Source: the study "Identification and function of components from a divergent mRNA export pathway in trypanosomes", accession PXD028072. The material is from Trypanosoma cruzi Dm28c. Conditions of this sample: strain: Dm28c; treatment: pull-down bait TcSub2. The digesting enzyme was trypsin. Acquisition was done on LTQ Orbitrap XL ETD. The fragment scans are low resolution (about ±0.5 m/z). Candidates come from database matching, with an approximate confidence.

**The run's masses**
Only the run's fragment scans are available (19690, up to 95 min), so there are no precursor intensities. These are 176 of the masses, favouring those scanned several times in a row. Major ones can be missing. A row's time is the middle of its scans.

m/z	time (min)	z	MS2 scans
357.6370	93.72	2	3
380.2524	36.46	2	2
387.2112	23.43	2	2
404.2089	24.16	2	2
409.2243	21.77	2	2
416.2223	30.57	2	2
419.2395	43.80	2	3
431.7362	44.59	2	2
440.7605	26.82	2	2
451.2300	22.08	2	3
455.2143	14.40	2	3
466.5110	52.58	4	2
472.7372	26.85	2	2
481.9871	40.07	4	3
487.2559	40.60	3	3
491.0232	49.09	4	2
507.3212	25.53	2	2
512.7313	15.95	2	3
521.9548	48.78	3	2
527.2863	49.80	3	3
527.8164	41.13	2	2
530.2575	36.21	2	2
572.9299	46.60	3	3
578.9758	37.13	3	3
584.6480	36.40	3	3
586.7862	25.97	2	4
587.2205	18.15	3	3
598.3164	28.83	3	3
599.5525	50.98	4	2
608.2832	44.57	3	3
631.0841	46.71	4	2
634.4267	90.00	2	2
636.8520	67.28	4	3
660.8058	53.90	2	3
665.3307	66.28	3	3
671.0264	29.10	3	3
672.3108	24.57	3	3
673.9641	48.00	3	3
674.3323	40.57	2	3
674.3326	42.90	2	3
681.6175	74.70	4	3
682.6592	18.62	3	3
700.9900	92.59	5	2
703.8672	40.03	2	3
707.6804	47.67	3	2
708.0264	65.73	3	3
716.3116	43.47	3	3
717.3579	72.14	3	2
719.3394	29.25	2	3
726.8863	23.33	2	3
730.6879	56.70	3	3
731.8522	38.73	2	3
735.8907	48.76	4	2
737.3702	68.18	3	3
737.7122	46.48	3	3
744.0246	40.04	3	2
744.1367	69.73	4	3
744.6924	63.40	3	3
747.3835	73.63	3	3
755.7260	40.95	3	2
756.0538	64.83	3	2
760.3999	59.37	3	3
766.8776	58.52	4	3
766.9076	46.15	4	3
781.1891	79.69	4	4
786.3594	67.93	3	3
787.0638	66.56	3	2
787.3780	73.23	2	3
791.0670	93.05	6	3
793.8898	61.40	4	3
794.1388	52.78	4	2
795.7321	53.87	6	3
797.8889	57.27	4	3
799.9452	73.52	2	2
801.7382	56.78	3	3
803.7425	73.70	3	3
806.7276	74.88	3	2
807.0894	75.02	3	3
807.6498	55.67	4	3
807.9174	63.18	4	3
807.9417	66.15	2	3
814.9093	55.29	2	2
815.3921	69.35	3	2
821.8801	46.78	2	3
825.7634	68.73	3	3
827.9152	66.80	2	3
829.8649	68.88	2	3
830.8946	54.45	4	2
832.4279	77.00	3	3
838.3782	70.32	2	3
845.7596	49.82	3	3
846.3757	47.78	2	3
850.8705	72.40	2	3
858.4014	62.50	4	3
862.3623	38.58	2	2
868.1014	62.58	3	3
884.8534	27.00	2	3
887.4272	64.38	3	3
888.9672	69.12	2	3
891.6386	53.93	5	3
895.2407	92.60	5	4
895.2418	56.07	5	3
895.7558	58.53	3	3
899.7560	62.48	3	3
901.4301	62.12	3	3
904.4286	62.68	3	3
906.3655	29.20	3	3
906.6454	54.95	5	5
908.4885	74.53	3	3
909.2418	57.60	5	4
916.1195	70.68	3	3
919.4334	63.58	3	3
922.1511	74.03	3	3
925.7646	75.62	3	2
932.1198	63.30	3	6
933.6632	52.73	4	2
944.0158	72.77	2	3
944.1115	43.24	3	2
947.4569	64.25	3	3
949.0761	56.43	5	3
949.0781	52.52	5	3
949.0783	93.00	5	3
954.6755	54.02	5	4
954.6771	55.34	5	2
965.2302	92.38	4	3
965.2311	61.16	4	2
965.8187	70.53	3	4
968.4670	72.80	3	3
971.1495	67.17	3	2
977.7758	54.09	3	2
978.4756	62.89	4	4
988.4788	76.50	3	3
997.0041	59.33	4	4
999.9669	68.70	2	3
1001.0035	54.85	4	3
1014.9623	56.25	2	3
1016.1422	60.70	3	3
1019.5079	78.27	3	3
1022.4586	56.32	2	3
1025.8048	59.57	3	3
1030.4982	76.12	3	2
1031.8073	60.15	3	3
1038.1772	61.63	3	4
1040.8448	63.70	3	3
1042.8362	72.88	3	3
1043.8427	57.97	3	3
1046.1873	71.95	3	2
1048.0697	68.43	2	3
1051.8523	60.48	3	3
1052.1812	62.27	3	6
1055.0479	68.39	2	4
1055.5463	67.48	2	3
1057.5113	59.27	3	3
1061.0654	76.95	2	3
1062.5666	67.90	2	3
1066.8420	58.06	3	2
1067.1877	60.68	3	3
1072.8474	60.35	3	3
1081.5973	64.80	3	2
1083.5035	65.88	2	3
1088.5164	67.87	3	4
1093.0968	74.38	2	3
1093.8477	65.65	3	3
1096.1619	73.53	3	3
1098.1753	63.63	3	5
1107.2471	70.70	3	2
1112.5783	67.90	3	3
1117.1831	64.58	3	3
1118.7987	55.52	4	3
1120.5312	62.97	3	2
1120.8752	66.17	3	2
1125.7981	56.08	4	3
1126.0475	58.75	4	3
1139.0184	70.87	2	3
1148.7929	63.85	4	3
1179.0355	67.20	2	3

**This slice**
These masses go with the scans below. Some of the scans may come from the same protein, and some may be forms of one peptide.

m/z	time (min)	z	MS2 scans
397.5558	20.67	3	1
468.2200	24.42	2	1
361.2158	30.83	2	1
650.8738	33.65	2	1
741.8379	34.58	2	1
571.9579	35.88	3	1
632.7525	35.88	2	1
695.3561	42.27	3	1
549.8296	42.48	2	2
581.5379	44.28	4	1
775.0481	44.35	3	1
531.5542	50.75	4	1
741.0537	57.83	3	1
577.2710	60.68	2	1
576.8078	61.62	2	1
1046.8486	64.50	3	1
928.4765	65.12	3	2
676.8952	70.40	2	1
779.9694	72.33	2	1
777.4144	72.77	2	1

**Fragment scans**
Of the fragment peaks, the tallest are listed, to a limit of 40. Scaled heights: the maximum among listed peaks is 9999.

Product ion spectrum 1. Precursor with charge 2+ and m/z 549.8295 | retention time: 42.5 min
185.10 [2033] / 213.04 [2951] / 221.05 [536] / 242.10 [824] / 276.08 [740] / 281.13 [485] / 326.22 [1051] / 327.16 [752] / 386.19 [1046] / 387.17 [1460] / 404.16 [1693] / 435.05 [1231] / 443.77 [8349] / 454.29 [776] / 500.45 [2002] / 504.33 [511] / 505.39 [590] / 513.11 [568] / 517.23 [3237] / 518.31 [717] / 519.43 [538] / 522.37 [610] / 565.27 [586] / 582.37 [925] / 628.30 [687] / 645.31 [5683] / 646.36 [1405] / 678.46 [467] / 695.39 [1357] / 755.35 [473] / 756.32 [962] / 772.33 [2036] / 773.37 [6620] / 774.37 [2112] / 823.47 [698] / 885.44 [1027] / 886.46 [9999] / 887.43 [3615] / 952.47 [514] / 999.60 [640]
First choice: VLLQQLQEK, probability 99%
Identified fragments: {"a2": 185.10, "b2": 213.04, "y2": 276.08, "b3": 326.22, "y3-H2O": 386.19, "y3-NH3 or y6(2+)": 387.17, "y3": 404.16, "y7(2+)": 443.77, "b4": 454.29, "y8(2+)": 500.45, "y4": 517.23, "y4 M+1": 518.31, "b5-NH3": 565.27, "b5": 582.37, "y5-NH3": 628.30, "y5": 645.31, "y5 M+1": 646.36, "b6-NH3": 678.46, "b6": 695.39, "y6-H2O": 755.35, "y6-NH3": 756.32, "y6": 773.37, "y6 M+1": 774.37, "b7": 823.47, "y7": 886.46, "y7 M+1": 887.43, "b8": 952.47, "y8": 999.60}

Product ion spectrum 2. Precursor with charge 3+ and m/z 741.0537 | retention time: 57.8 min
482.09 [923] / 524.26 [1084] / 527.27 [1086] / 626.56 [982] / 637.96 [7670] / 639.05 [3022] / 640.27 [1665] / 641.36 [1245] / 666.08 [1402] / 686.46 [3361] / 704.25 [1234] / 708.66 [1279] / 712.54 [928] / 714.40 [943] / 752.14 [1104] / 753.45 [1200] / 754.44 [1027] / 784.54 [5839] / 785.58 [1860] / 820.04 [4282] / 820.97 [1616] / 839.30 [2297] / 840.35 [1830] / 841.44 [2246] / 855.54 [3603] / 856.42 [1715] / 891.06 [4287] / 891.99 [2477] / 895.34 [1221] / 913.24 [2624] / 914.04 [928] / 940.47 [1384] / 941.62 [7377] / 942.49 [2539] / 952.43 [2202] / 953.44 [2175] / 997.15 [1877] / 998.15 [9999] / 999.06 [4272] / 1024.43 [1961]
First choice: LILGDAAVPPHLEQC(+57.02)LSTMR, probability 99%
Identified fragments: {"y10(2+)": 637.96, "y11(2+)": 686.46, "b8": 753.45, "y13(2+)": 784.54, "y14(2+)": 820.04, "y15(2+)": 855.54, "y7": 895.34, "y16(2+)": 913.24, "y17(2+)": 941.62, "y18(2+)": 998.15, "y8": 1024.43}

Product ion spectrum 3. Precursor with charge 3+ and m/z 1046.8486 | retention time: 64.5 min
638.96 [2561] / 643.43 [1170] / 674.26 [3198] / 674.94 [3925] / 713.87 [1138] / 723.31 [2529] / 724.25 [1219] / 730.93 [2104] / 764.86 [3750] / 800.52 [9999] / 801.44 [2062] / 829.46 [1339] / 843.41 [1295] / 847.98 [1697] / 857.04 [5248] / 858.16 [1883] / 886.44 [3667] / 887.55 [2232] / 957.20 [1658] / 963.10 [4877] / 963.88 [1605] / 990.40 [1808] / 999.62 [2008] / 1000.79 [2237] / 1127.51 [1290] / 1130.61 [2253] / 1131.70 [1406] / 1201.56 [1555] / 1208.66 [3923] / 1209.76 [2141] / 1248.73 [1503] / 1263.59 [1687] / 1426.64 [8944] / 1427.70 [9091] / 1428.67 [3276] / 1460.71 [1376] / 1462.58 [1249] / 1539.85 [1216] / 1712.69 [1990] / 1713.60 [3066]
First choice: no confident match

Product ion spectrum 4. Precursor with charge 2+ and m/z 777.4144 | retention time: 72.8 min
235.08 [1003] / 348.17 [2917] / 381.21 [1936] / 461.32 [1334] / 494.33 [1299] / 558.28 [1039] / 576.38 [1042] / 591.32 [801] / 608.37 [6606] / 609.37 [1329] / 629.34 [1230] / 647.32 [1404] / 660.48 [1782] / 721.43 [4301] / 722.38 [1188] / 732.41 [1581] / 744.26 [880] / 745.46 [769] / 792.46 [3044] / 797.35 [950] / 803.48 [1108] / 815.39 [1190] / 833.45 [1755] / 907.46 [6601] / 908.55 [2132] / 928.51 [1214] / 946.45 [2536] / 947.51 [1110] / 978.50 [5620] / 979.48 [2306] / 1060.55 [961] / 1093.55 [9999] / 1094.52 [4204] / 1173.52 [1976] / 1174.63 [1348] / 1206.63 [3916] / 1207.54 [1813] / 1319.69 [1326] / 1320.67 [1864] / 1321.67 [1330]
First choice: SFLLDADAINLFSK, probability 99%
Identified fragments: {"b2": 235.08, "b3": 348.17, "y3": 381.21, "b4": 461.32, "y4": 494.33, "b5-H2O": 558.28, "b5": 576.38, "y5-NH3": 591.32, "y5": 608.37, "y5 M+1": 609.37, "b6-H2O": 629.34, "b6": 647.32, "y12(2+)": 660.48, "y6": 721.43, "y6 M+1": 722.38, "b7-H2O": 744.26, "y7": 792.46, "b8-H2O": 815.39, "b8": 833.45, "y8": 907.46, "y8 M+1": 908.55, "b9-H2O": 928.51, "b9": 946.45, "b9 M+1": 947.51, "y9": 978.50, "y9 M+1": 979.48, "b10": 1060.55, "y10": 1093.55, "y10 M+1": 1094.52, "b11": 1173.52, "b11 M+1": 1174.63, "y11": 1206.63, "y11 M+1": 1207.54, "y12": 1319.69, "b12": 1320.67, "b12 M+1": 1321.67}

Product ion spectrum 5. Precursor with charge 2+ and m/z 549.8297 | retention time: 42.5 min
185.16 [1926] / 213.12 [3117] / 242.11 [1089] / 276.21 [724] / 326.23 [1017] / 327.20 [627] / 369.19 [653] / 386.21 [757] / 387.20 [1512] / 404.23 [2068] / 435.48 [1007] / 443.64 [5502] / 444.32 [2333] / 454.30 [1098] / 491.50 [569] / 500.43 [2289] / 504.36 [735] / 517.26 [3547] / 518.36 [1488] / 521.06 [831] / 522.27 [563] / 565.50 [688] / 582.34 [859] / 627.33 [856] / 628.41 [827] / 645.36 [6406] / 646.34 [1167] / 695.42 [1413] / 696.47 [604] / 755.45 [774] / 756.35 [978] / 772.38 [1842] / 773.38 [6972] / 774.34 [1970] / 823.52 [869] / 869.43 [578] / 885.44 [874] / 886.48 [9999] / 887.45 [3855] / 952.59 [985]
Same precursor as scan 1 and at about the same time. Recurring here: that scan's y2, y3, y4, y5, y6, y7, y7(2+) and y8(2+).
First choice: VLLQQLQEK, probability 99%
Identified fragments: {"a2": 185.16, "b2": 213.12, "y2": 276.21, "b3": 326.23, "y3-H2O": 386.21, "y3-NH3 or y6(2+)": 387.20, "y3": 404.23, "y7(2+)": 443.64, "b4": 454.30, "y8-H2O(2+)": 491.50, "y8(2+)": 500.43, "y4": 517.26, "y4 M+1": 518.36, "b5": 582.34, "y5-H2O": 627.33, "y5": 645.36, "y5 M+1": 646.34, "b6": 695.42, "b6 M+1": 696.47, "y6-H2O": 755.45, "y6-NH3": 756.35, "y6": 773.38, "y6 M+1": 774.34, "b7": 823.52, "y7-NH3": 869.43, "y7": 886.48, "y7 M+1": 887.45, "b8": 952.59}

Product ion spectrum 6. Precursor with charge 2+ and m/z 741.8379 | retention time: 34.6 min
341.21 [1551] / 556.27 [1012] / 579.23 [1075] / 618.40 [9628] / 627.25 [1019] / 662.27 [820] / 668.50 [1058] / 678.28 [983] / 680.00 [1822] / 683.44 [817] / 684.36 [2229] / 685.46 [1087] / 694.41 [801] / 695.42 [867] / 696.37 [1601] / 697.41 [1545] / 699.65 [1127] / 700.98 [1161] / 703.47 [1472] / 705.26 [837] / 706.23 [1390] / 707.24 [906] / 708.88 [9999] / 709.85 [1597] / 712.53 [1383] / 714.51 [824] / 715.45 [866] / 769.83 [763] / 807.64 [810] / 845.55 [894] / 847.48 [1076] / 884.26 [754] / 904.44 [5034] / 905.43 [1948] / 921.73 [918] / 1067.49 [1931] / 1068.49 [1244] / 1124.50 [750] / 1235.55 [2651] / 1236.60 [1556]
First choice: C(+57.02)SPAYGYGAAGSPPK, probability 99%
Identified fragments: {"y3": 341.21, "y6": 556.27, "b5": 579.23, "y13(2+)": 618.40, "y7": 627.25, "y8": 684.36, "y8 M+1": 685.46, "y9": 847.48, "y10": 904.44, "y10 M+1": 905.43, "y11": 1067.49, "y11 M+1": 1068.49, "b12-H2O": 1124.50, "y13": 1235.55, "y13 M+1": 1236.60}

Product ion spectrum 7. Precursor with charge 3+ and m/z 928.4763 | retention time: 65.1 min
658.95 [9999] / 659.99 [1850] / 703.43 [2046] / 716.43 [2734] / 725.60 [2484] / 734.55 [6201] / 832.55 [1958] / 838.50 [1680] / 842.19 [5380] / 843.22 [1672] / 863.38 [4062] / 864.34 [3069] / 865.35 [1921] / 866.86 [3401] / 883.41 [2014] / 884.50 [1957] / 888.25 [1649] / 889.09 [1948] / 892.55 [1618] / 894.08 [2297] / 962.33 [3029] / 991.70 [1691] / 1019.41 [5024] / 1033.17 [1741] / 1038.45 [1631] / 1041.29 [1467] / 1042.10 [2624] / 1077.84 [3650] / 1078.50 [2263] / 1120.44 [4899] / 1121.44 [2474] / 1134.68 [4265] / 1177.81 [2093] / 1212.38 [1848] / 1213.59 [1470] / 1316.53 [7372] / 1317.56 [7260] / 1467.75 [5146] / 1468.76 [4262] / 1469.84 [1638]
First choice: STLQSLATLSSHLQPVTGVC(+57.02)WGVDAR, probability 90%
Identified fragments: {"y12(2+)": 658.95, "y6": 703.43, "b14(2+)": 734.55, "b16(2+)": 832.55, "y7": 863.38, "b17(2+)": 883.41, "y8": 962.33, "y18(2+)": 991.70, "y9": 1019.41, "b20(2+)": 1041.29, "y19(2+)": 1042.10, "y20(2+)": 1077.84, "y10": 1120.44, "y10 M+1": 1121.44, "y22(2+)": 1177.81, "b23(2+)": 1212.38, "y12": 1316.53, "y12 M+1": 1317.56, "b14": 1467.75, "b14 M+1": 1468.76}

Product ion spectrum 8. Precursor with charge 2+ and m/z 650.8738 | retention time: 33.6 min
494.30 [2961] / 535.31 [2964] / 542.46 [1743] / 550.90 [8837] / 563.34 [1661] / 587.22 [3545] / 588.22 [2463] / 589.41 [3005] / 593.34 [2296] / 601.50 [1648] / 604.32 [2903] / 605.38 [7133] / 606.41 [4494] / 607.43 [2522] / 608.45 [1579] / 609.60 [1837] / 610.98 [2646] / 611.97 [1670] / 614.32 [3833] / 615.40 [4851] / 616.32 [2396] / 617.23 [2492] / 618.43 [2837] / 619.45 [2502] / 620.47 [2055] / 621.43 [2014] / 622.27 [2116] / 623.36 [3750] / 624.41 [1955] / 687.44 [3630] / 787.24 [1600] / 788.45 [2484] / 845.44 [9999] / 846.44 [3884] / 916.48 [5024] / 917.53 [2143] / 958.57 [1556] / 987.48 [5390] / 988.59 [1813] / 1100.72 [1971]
First choice: TVIAAGTGMRPVK, probability 99%
Identified fragments: {"y10(2+)": 494.30, "y11(2+)": 550.90, "b7": 614.32, "y6": 687.44, "y7": 788.45, "y8": 845.44, "y8 M+1": 846.44, "y9": 916.48, "y9 M+1": 917.53, "b10": 958.57, "y10": 987.48, "y10 M+1": 988.59, "y11": 1100.72}

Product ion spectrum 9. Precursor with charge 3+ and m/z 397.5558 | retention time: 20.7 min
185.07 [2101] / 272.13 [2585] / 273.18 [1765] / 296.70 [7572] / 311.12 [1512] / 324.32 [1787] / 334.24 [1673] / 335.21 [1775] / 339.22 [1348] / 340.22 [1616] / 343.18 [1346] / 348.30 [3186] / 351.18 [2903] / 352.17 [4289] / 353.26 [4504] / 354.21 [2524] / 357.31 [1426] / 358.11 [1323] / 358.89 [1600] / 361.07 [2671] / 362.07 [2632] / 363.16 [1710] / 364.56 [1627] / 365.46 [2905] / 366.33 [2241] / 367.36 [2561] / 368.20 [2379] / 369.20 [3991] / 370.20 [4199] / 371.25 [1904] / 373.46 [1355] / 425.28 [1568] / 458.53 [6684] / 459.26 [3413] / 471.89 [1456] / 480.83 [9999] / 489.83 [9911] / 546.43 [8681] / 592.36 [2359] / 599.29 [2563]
First choice: VLEKEPHNPK, probability 99%
Identified fragments: {"a2": 185.07, "y5(2+)": 296.70, "y7(2+)": 425.28, "y8(2+)": 489.83, "y9(2+)": 546.43, "y5": 592.36, "b5": 599.29}

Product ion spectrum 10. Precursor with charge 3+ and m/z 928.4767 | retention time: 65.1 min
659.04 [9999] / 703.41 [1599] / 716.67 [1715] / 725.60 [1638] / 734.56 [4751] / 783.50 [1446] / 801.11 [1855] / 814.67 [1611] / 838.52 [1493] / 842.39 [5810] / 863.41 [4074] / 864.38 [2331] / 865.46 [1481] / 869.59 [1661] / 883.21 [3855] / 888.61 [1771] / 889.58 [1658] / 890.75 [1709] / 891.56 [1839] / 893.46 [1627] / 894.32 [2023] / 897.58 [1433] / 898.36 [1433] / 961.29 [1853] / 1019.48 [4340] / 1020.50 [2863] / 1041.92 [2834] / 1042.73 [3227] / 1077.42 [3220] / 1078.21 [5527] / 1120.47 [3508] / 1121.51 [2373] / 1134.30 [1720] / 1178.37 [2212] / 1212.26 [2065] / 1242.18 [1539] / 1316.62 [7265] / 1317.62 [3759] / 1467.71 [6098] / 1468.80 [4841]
The same precursor as scan 7 and at about the same time. Recurring here: that scan's y6, y7, y9, y10, y12, y12(2+), y19(2+) and y20(2+).
First choice: STLQSLATLSSHLQPVTGVC(+57.02)WGVDAR, probability 90%
Identified fragments: {"y12(2+)": 659.04, "y6": 703.41, "b14-H2O(2+)": 725.60, "b14(2+)": 734.56, "y7": 863.41, "y7 M+1": 864.38, "b17(2+)": 883.21, "y16(2+)": 891.56, "b9-H2O": 897.58, "b19(2+)": 961.29, "y9": 1019.48, "y9 M+1": 1020.50, "y19(2+)": 1041.92, "y20(2+)": 1077.42, "y10": 1120.47, "y10 M+1": 1121.51, "y21(2+) or b21(2+)": 1134.30, "b23(2+)": 1212.26, "y12": 1316.62, "y12 M+1": 1317.62, "b14": 1467.71, "b14 M+1": 1468.80}

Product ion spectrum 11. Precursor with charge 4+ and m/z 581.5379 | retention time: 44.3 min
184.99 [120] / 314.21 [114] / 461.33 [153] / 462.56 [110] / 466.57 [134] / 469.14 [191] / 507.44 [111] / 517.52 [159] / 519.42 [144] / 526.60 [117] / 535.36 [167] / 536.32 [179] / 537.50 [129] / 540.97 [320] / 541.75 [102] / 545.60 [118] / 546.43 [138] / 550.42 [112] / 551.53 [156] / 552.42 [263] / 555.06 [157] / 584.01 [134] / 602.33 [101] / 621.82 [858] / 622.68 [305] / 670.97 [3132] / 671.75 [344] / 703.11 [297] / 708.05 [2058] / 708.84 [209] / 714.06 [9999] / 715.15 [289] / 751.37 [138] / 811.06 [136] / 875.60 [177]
First choice: AIEFLETDSGLKEEEKEEAR, probability 90%
Identified fragments: {"y14(3+)": 540.97, "y16(3+) or y10-H2O(2+)": 621.82, "y17(3+)": 670.97, "y12(2+)": 703.11, "y18(3+)": 714.06}

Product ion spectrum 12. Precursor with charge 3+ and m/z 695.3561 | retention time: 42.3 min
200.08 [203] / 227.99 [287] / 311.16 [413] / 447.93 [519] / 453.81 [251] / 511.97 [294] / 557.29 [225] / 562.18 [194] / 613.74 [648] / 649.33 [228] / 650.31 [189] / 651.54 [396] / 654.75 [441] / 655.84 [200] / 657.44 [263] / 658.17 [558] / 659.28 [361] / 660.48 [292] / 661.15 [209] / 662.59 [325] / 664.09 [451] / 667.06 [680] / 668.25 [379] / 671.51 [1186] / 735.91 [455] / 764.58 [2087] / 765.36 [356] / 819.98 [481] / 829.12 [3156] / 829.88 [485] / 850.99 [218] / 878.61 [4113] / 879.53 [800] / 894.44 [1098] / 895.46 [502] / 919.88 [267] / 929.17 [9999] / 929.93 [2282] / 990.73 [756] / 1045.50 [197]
First choice: NLTVEGVGYEKPGYETTVK, probability 99%
Identified fragments: {"a2": 200.08, "b2": 227.99, "b3-H2O": 311.16, "y8(2+)": 447.93, "y9(2+)": 511.97, "b5": 557.29, "y11(2+)": 658.17, "y13(2+)": 735.91, "y14(2+)": 764.58, "y15(2+)": 829.12, "y16(2+)": 878.61, "y8": 894.44, "y8 M+1": 895.46, "y17(2+)": 929.17, "b10-NH3": 1045.50}

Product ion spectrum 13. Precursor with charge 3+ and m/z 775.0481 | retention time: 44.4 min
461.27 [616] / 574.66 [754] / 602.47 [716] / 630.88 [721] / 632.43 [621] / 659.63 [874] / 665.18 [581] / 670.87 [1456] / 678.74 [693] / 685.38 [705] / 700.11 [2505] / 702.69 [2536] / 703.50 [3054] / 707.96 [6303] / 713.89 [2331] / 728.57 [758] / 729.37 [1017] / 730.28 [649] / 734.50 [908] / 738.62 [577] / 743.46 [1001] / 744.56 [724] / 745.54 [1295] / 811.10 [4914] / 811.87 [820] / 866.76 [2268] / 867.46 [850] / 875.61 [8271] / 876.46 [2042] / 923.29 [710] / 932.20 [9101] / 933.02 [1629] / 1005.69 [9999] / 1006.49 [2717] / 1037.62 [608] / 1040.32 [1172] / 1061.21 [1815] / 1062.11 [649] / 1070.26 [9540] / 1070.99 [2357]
The same neutral mass as scan 11, at another charge and at about the same time. The peaks in common include that scan's y12(2+), y17(3+) and y18(3+).
First choice: AIEFLETDSGLKEEEKEEAR, probability 90%
Identified fragments: {"b4": 461.27, "y10(2+)": 630.88, "y5": 632.43, "y11(2+)": 659.63, "y17(3+)": 670.87, "b6-H2O": 685.38, "y12(2+)": 702.69, "y18(3+)": 713.89, "y6-H2O": 743.46, "y14(2+)": 811.10, "y15(2+)": 875.61, "y16(2+)": 932.20, "y17(2+)": 1005.69, "y18-H2O(2+)": 1061.21, "y18(2+)": 1070.26}

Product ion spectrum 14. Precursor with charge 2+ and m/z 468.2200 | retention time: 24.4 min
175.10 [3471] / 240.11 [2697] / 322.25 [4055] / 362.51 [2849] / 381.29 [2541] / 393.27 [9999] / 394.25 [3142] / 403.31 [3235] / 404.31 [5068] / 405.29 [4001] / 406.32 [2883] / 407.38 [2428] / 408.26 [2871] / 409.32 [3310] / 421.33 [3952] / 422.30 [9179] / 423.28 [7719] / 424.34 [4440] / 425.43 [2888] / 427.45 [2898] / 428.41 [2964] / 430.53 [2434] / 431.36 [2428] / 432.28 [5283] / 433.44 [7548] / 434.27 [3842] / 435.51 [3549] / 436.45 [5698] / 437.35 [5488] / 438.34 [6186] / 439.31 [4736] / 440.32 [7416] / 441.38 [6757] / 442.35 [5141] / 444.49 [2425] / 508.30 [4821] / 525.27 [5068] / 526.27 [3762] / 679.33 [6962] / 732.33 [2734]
First choice: QQGNDAFR, probability 99%
Identified fragments: {"y1": 175.10, "b2-NH3": 240.11, "y2": 322.25, "y3": 393.27, "y3 M+1": 394.25, "y7(2+)": 404.31, "y4": 508.30, "b5-H2O": 525.27, "y6": 679.33}

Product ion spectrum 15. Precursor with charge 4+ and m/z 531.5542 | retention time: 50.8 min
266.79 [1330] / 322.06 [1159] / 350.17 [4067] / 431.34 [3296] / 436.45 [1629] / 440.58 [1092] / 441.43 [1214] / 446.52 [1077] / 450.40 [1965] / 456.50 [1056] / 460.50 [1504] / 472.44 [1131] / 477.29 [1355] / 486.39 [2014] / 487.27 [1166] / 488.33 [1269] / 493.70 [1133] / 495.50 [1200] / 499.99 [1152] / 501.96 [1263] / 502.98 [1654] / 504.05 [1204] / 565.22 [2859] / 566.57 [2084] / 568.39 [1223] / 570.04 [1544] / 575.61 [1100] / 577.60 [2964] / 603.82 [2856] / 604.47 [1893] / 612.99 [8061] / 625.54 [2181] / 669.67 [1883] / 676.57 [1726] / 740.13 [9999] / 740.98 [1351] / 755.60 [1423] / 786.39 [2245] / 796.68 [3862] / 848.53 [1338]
First choice: AEHTVTFIALKPGLITGQAR, probability 90%
Identified fragments: {"y4": 431.34, "b8(2+)": 450.40, "y11(2+)": 577.60, "y12(2+)": 612.99, "y13(2+)": 669.67, "b14(2+)": 740.13, "b7": 786.39, "b15(2+)": 796.68}

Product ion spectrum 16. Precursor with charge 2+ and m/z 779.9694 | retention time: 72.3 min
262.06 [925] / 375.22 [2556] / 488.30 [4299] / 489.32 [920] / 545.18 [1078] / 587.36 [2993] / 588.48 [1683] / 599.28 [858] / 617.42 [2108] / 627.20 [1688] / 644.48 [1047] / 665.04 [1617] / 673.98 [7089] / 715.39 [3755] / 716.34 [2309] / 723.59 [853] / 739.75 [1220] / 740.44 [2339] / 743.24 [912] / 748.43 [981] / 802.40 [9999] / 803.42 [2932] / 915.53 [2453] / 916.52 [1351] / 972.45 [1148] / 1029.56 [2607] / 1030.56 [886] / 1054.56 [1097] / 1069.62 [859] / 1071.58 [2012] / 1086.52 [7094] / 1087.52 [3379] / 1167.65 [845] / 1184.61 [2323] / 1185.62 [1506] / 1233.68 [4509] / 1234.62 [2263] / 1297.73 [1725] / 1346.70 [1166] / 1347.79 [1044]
First choice: VILFGNLSQVLLSR, probability 99%
Identified fragments: {"y2": 262.06, "y3": 375.22, "y4": 488.30, "y4 M+1": 489.32, "y5": 587.36, "y11(2+)": 617.42, "b6-NH3": 627.20, "b6": 644.48, "y12-H2O(2+)": 665.04, "y12(2+)": 673.98, "y6": 715.39, "b7-NH3": 740.44, "y7": 802.40, "y7 M+1": 803.42, "y8": 915.53, "y8 M+1": 916.52, "b9": 972.45, "y9": 1029.56, "y9 M+1": 1030.56, "b10-NH3": 1054.56, "y10-NH3": 1069.62, "b10": 1071.58, "y10": 1086.52, "y10 M+1": 1087.52, "b11-NH3": 1167.65, "b11": 1184.61, "b11 M+1": 1185.62, "y11": 1233.68, "y11 M+1": 1234.62, "b12": 1297.73, "y12": 1346.70, "y12 M+1": 1347.79}

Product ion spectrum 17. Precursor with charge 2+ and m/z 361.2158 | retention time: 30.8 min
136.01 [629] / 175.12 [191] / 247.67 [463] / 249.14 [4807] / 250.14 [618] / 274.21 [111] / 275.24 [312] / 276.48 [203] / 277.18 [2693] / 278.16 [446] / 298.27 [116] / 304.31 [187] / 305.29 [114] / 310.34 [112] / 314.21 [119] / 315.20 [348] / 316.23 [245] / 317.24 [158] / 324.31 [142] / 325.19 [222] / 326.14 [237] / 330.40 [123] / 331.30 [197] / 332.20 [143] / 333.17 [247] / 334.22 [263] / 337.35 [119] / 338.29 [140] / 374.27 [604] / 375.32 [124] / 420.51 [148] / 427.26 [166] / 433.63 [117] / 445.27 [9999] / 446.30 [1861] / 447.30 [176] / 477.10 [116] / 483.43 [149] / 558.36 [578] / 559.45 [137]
First choice: YLAVAGK, probability 70%
Identified fragments: {"a2": 249.14, "y3": 275.24, "b2": 277.18, "y4": 374.27, "y4 M+1": 375.32, "y5": 445.27, "y5 M+1": 446.30, "y6": 558.36, "y6 M+1": 559.45}

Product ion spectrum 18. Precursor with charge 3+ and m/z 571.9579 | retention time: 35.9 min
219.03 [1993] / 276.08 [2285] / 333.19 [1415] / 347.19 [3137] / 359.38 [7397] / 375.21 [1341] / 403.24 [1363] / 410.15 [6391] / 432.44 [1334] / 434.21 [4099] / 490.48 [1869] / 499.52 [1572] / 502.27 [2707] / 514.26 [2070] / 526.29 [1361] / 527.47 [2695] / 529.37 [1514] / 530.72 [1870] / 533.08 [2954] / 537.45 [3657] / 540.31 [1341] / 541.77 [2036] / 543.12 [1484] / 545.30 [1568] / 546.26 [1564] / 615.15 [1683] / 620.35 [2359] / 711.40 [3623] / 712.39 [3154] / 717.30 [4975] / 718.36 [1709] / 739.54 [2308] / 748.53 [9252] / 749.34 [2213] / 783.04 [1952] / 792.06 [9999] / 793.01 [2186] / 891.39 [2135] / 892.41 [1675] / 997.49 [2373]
First choice: MSGPIHTVSSPSVTSAR, probability 99%
Identified fragments: {"b2": 219.03, "b3": 276.08, "y3": 333.19, "y7(2+)": 359.38, "y12(3+)": 410.15, "y4": 434.21, "b10(2+) or y15(3+)": 499.52, "y12(2+)": 615.15, "y6": 620.35, "y7": 717.30, "y7 M+1": 718.36, "y15-H2O(2+)": 739.54, "y15(2+)": 748.53, "y16-H2O(2+)": 783.04, "y16(2+)": 792.06, "y9": 891.39, "b10": 997.49}

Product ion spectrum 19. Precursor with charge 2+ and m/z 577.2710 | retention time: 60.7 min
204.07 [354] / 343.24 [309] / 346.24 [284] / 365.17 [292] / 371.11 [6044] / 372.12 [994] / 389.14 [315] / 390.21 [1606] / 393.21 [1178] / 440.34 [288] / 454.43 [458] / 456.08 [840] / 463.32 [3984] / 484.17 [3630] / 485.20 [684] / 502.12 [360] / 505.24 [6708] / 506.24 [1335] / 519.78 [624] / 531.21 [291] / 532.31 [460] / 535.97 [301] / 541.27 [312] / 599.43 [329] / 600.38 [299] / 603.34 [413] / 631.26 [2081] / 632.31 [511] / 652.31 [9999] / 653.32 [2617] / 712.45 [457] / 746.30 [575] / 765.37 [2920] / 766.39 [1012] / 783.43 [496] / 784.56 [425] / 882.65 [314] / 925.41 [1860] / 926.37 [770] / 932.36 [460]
First choice: EVC(+57.02)LFDWGK, probability 99%
Identified fragments: {"y2": 204.07, "b3-H2O": 371.11, "b3-H2O M+1": 372.12, "b3": 389.14, "y3": 390.21, "y7(2+)": 463.32, "b4-H2O": 484.17, "b4-H2O M+1": 485.20, "b4": 502.12, "y4": 505.24, "y4 M+1": 506.24, "b5-H2O": 631.26, "y5": 652.31, "y5 M+1": 653.32, "b6-H2O": 746.30, "y6": 765.37, "y6 M+1": 766.39, "y7": 925.41, "y7 M+1": 926.37, "b7-H2O": 932.36}

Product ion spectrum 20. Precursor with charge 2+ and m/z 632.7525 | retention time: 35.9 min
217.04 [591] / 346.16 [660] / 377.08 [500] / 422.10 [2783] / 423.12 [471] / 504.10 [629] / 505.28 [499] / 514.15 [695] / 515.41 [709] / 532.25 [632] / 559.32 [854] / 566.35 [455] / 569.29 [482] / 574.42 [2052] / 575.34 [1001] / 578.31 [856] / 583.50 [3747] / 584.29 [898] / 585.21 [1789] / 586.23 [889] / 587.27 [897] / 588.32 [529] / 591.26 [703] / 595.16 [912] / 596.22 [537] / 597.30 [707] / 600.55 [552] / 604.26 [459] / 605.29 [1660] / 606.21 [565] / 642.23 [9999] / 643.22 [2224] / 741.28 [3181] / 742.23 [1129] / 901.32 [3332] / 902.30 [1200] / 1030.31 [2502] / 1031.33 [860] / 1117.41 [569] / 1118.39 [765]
First choice: FSEC(+57.02)VGYC(+57.02)DK, probability 99%
Identified fragments: {"b2-H2O": 217.04, "b3-H2O": 346.16, "y3": 422.10, "y3 M+1": 423.12, "y9(2+)": 559.32, "y4": 585.21, "y4 M+1": 586.23, "b5-H2O": 605.29, "y5": 642.23, "y5 M+1": 643.22, "y6": 741.28, "y6 M+1": 742.23, "y7": 901.32, "y7 M+1": 902.30, "y8": 1030.31, "y8 M+1": 1031.33, "y9": 1117.41, "b9": 1118.39}

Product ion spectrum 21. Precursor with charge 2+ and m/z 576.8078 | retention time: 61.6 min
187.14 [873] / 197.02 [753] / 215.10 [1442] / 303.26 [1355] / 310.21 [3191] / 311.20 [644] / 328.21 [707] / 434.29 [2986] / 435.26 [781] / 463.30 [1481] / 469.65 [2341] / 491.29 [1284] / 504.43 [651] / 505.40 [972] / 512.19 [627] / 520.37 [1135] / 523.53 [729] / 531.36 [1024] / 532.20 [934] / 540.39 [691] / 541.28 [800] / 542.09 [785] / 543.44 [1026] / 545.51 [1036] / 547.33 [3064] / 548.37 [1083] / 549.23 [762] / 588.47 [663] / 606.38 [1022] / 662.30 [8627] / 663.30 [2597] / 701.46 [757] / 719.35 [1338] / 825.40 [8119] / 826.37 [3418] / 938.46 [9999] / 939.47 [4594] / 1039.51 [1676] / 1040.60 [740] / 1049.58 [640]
First choice: ITLYDLMQR, probability 99%
Identified fragments: {"a2": 187.14, "b2-H2O": 197.02, "b2": 215.10, "y2": 303.26, "b3-H2O": 310.21, "b3": 328.21, "y3": 434.29, "y3 M+1": 435.26, "a4": 463.30, "y7(2+)": 469.65, "b4": 491.29, "y8(2+)": 520.37, "y4": 547.33, "y4 M+1": 548.37, "b5": 606.38, "y5": 662.30, "y5 M+1": 663.30, "b6-H2O": 701.46, "b6": 719.35, "y6": 825.40, "y6 M+1": 826.37, "y7": 938.46, "y7 M+1": 939.47, "y8": 1039.51, "y8 M+1": 1040.60}

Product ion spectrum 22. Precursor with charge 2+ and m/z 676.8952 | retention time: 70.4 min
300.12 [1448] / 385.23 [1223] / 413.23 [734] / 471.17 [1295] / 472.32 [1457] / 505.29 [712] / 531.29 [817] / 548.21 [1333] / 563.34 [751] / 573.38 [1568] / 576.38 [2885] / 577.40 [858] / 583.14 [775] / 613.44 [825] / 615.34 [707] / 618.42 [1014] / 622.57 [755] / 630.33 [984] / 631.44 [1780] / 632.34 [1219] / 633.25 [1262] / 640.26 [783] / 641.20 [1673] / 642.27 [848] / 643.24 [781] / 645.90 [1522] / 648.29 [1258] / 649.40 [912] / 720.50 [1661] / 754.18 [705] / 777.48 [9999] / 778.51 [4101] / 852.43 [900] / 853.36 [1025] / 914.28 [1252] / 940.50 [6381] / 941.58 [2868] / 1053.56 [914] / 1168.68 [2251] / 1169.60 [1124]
First choice: LADLYGFTVLLK, probability 99%
Identified fragments: {"b3": 300.12, "a4": 385.23, "b4": 413.23, "y4": 472.32, "a5": 548.21, "y5": 573.38, "b5": 576.38, "b5 M+1": 577.40, "b6-H2O": 615.34, "b6": 633.25, "y6": 720.50, "y7": 777.48, "y7 M+1": 778.51, "y8": 940.50, "y8 M+1": 941.58, "y9": 1053.56, "y10": 1168.68, "y10 M+1": 1169.60}

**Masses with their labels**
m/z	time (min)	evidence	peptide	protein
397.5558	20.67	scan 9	VLEKEPHNPK	peptidylprolyl isomerase (A0A2V2UN91)
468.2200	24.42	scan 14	QQGNDAFR	peptidylprolyl isomerase (A0A2V2UN91)
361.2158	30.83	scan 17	YLAVAGK (uncertain)	Pre-mRNA-processing factor 19 (A0A2V2UM91), if the peptide is right
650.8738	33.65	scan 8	TVIAAGTGMRPVK	peptidylprolyl isomerase (A0A2V2UN91)
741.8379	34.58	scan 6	C(+57.02)SPAYGYGAAGSPPK	peptidylprolyl isomerase (A0A2V2UN91)
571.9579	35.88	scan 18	MSGPIHTVSSPSVTSAR	Pre-mRNA-processing factor 19 (A0A2V2UM91)
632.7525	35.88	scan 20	FSEC(+57.02)VGYC(+57.02)DK	peptidylprolyl isomerase (A0A2V2UN91)
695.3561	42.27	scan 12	NLTVEGVGYEKPGYETTVK	peptidylprolyl isomerase (A0A2V2UN91)
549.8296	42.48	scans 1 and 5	VLLQQLQEK	peptidylprolyl isomerase (A0A2V2UN91)
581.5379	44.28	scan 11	AIEFLETDSGLKEEEKEEAR	peptidylprolyl isomerase (A0A2V2UN91)
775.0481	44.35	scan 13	AIEFLETDSGLKEEEKEEAR	peptidylprolyl isomerase (A0A2V2UN91)
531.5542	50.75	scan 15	AEHTVTFIALKPGLITGQAR	Multifunctional fusion protein (V5BG46)
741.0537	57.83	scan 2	LILGDAAVPPHLEQC(+57.02)LSTMR	peptidylprolyl isomerase (A0A2V2UN91)
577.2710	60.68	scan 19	EVC(+57.02)LFDWGK	Pre-mRNA-processing factor 19 (A0A2V2UM91)
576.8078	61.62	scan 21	ITLYDLMQR	Multifunctional fusion protein (V5BG46)
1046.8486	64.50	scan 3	unassigned	-
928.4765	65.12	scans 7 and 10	STLQSLATLSSHLQPVTGVC(+57.02)WGVDAR	Pre-mRNA-processing factor 19 (A0A2V2UM91)
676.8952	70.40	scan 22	LADLYGFTVLLK	Multifunctional fusion protein (V5BG46)
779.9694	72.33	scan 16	VILFGNLSQVLLSR	peptidylprolyl isomerase (A0A2V2UN91)
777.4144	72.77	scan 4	SFLLDADAINLFSK	Multifunctional fusion protein (V5BG46)

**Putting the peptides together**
- Scans 1, 2, 5, 6, 8, 9, 11, 12, 13, 14, 16 and 20: 10 peptides of peptidylprolyl isomerase (C4B63_157g28, A0A2V2UN91). These scans cover residues 75-87, 146-160, 193-211, 235-254, 314-321, 335-354, 358-371, 374-393 and 430-438 of its 456 residues.
- Scans 4, 15, 21 and 22: 4 peptides of Multifunctional fusion protein (TCDM_06752, V5BG46). These scans cover residues 44-52, 200-219, 372-385 and 436-447 of its 591 residues.
- Scans 7, 10, 18 and 19: 3 peptides of Pre-mRNA-processing factor 19 (C4B63_175g16, A0A2V2UM91). These scans cover residues 419-435 and 462-496 of its 513 residues. Scan 17 may belong here too.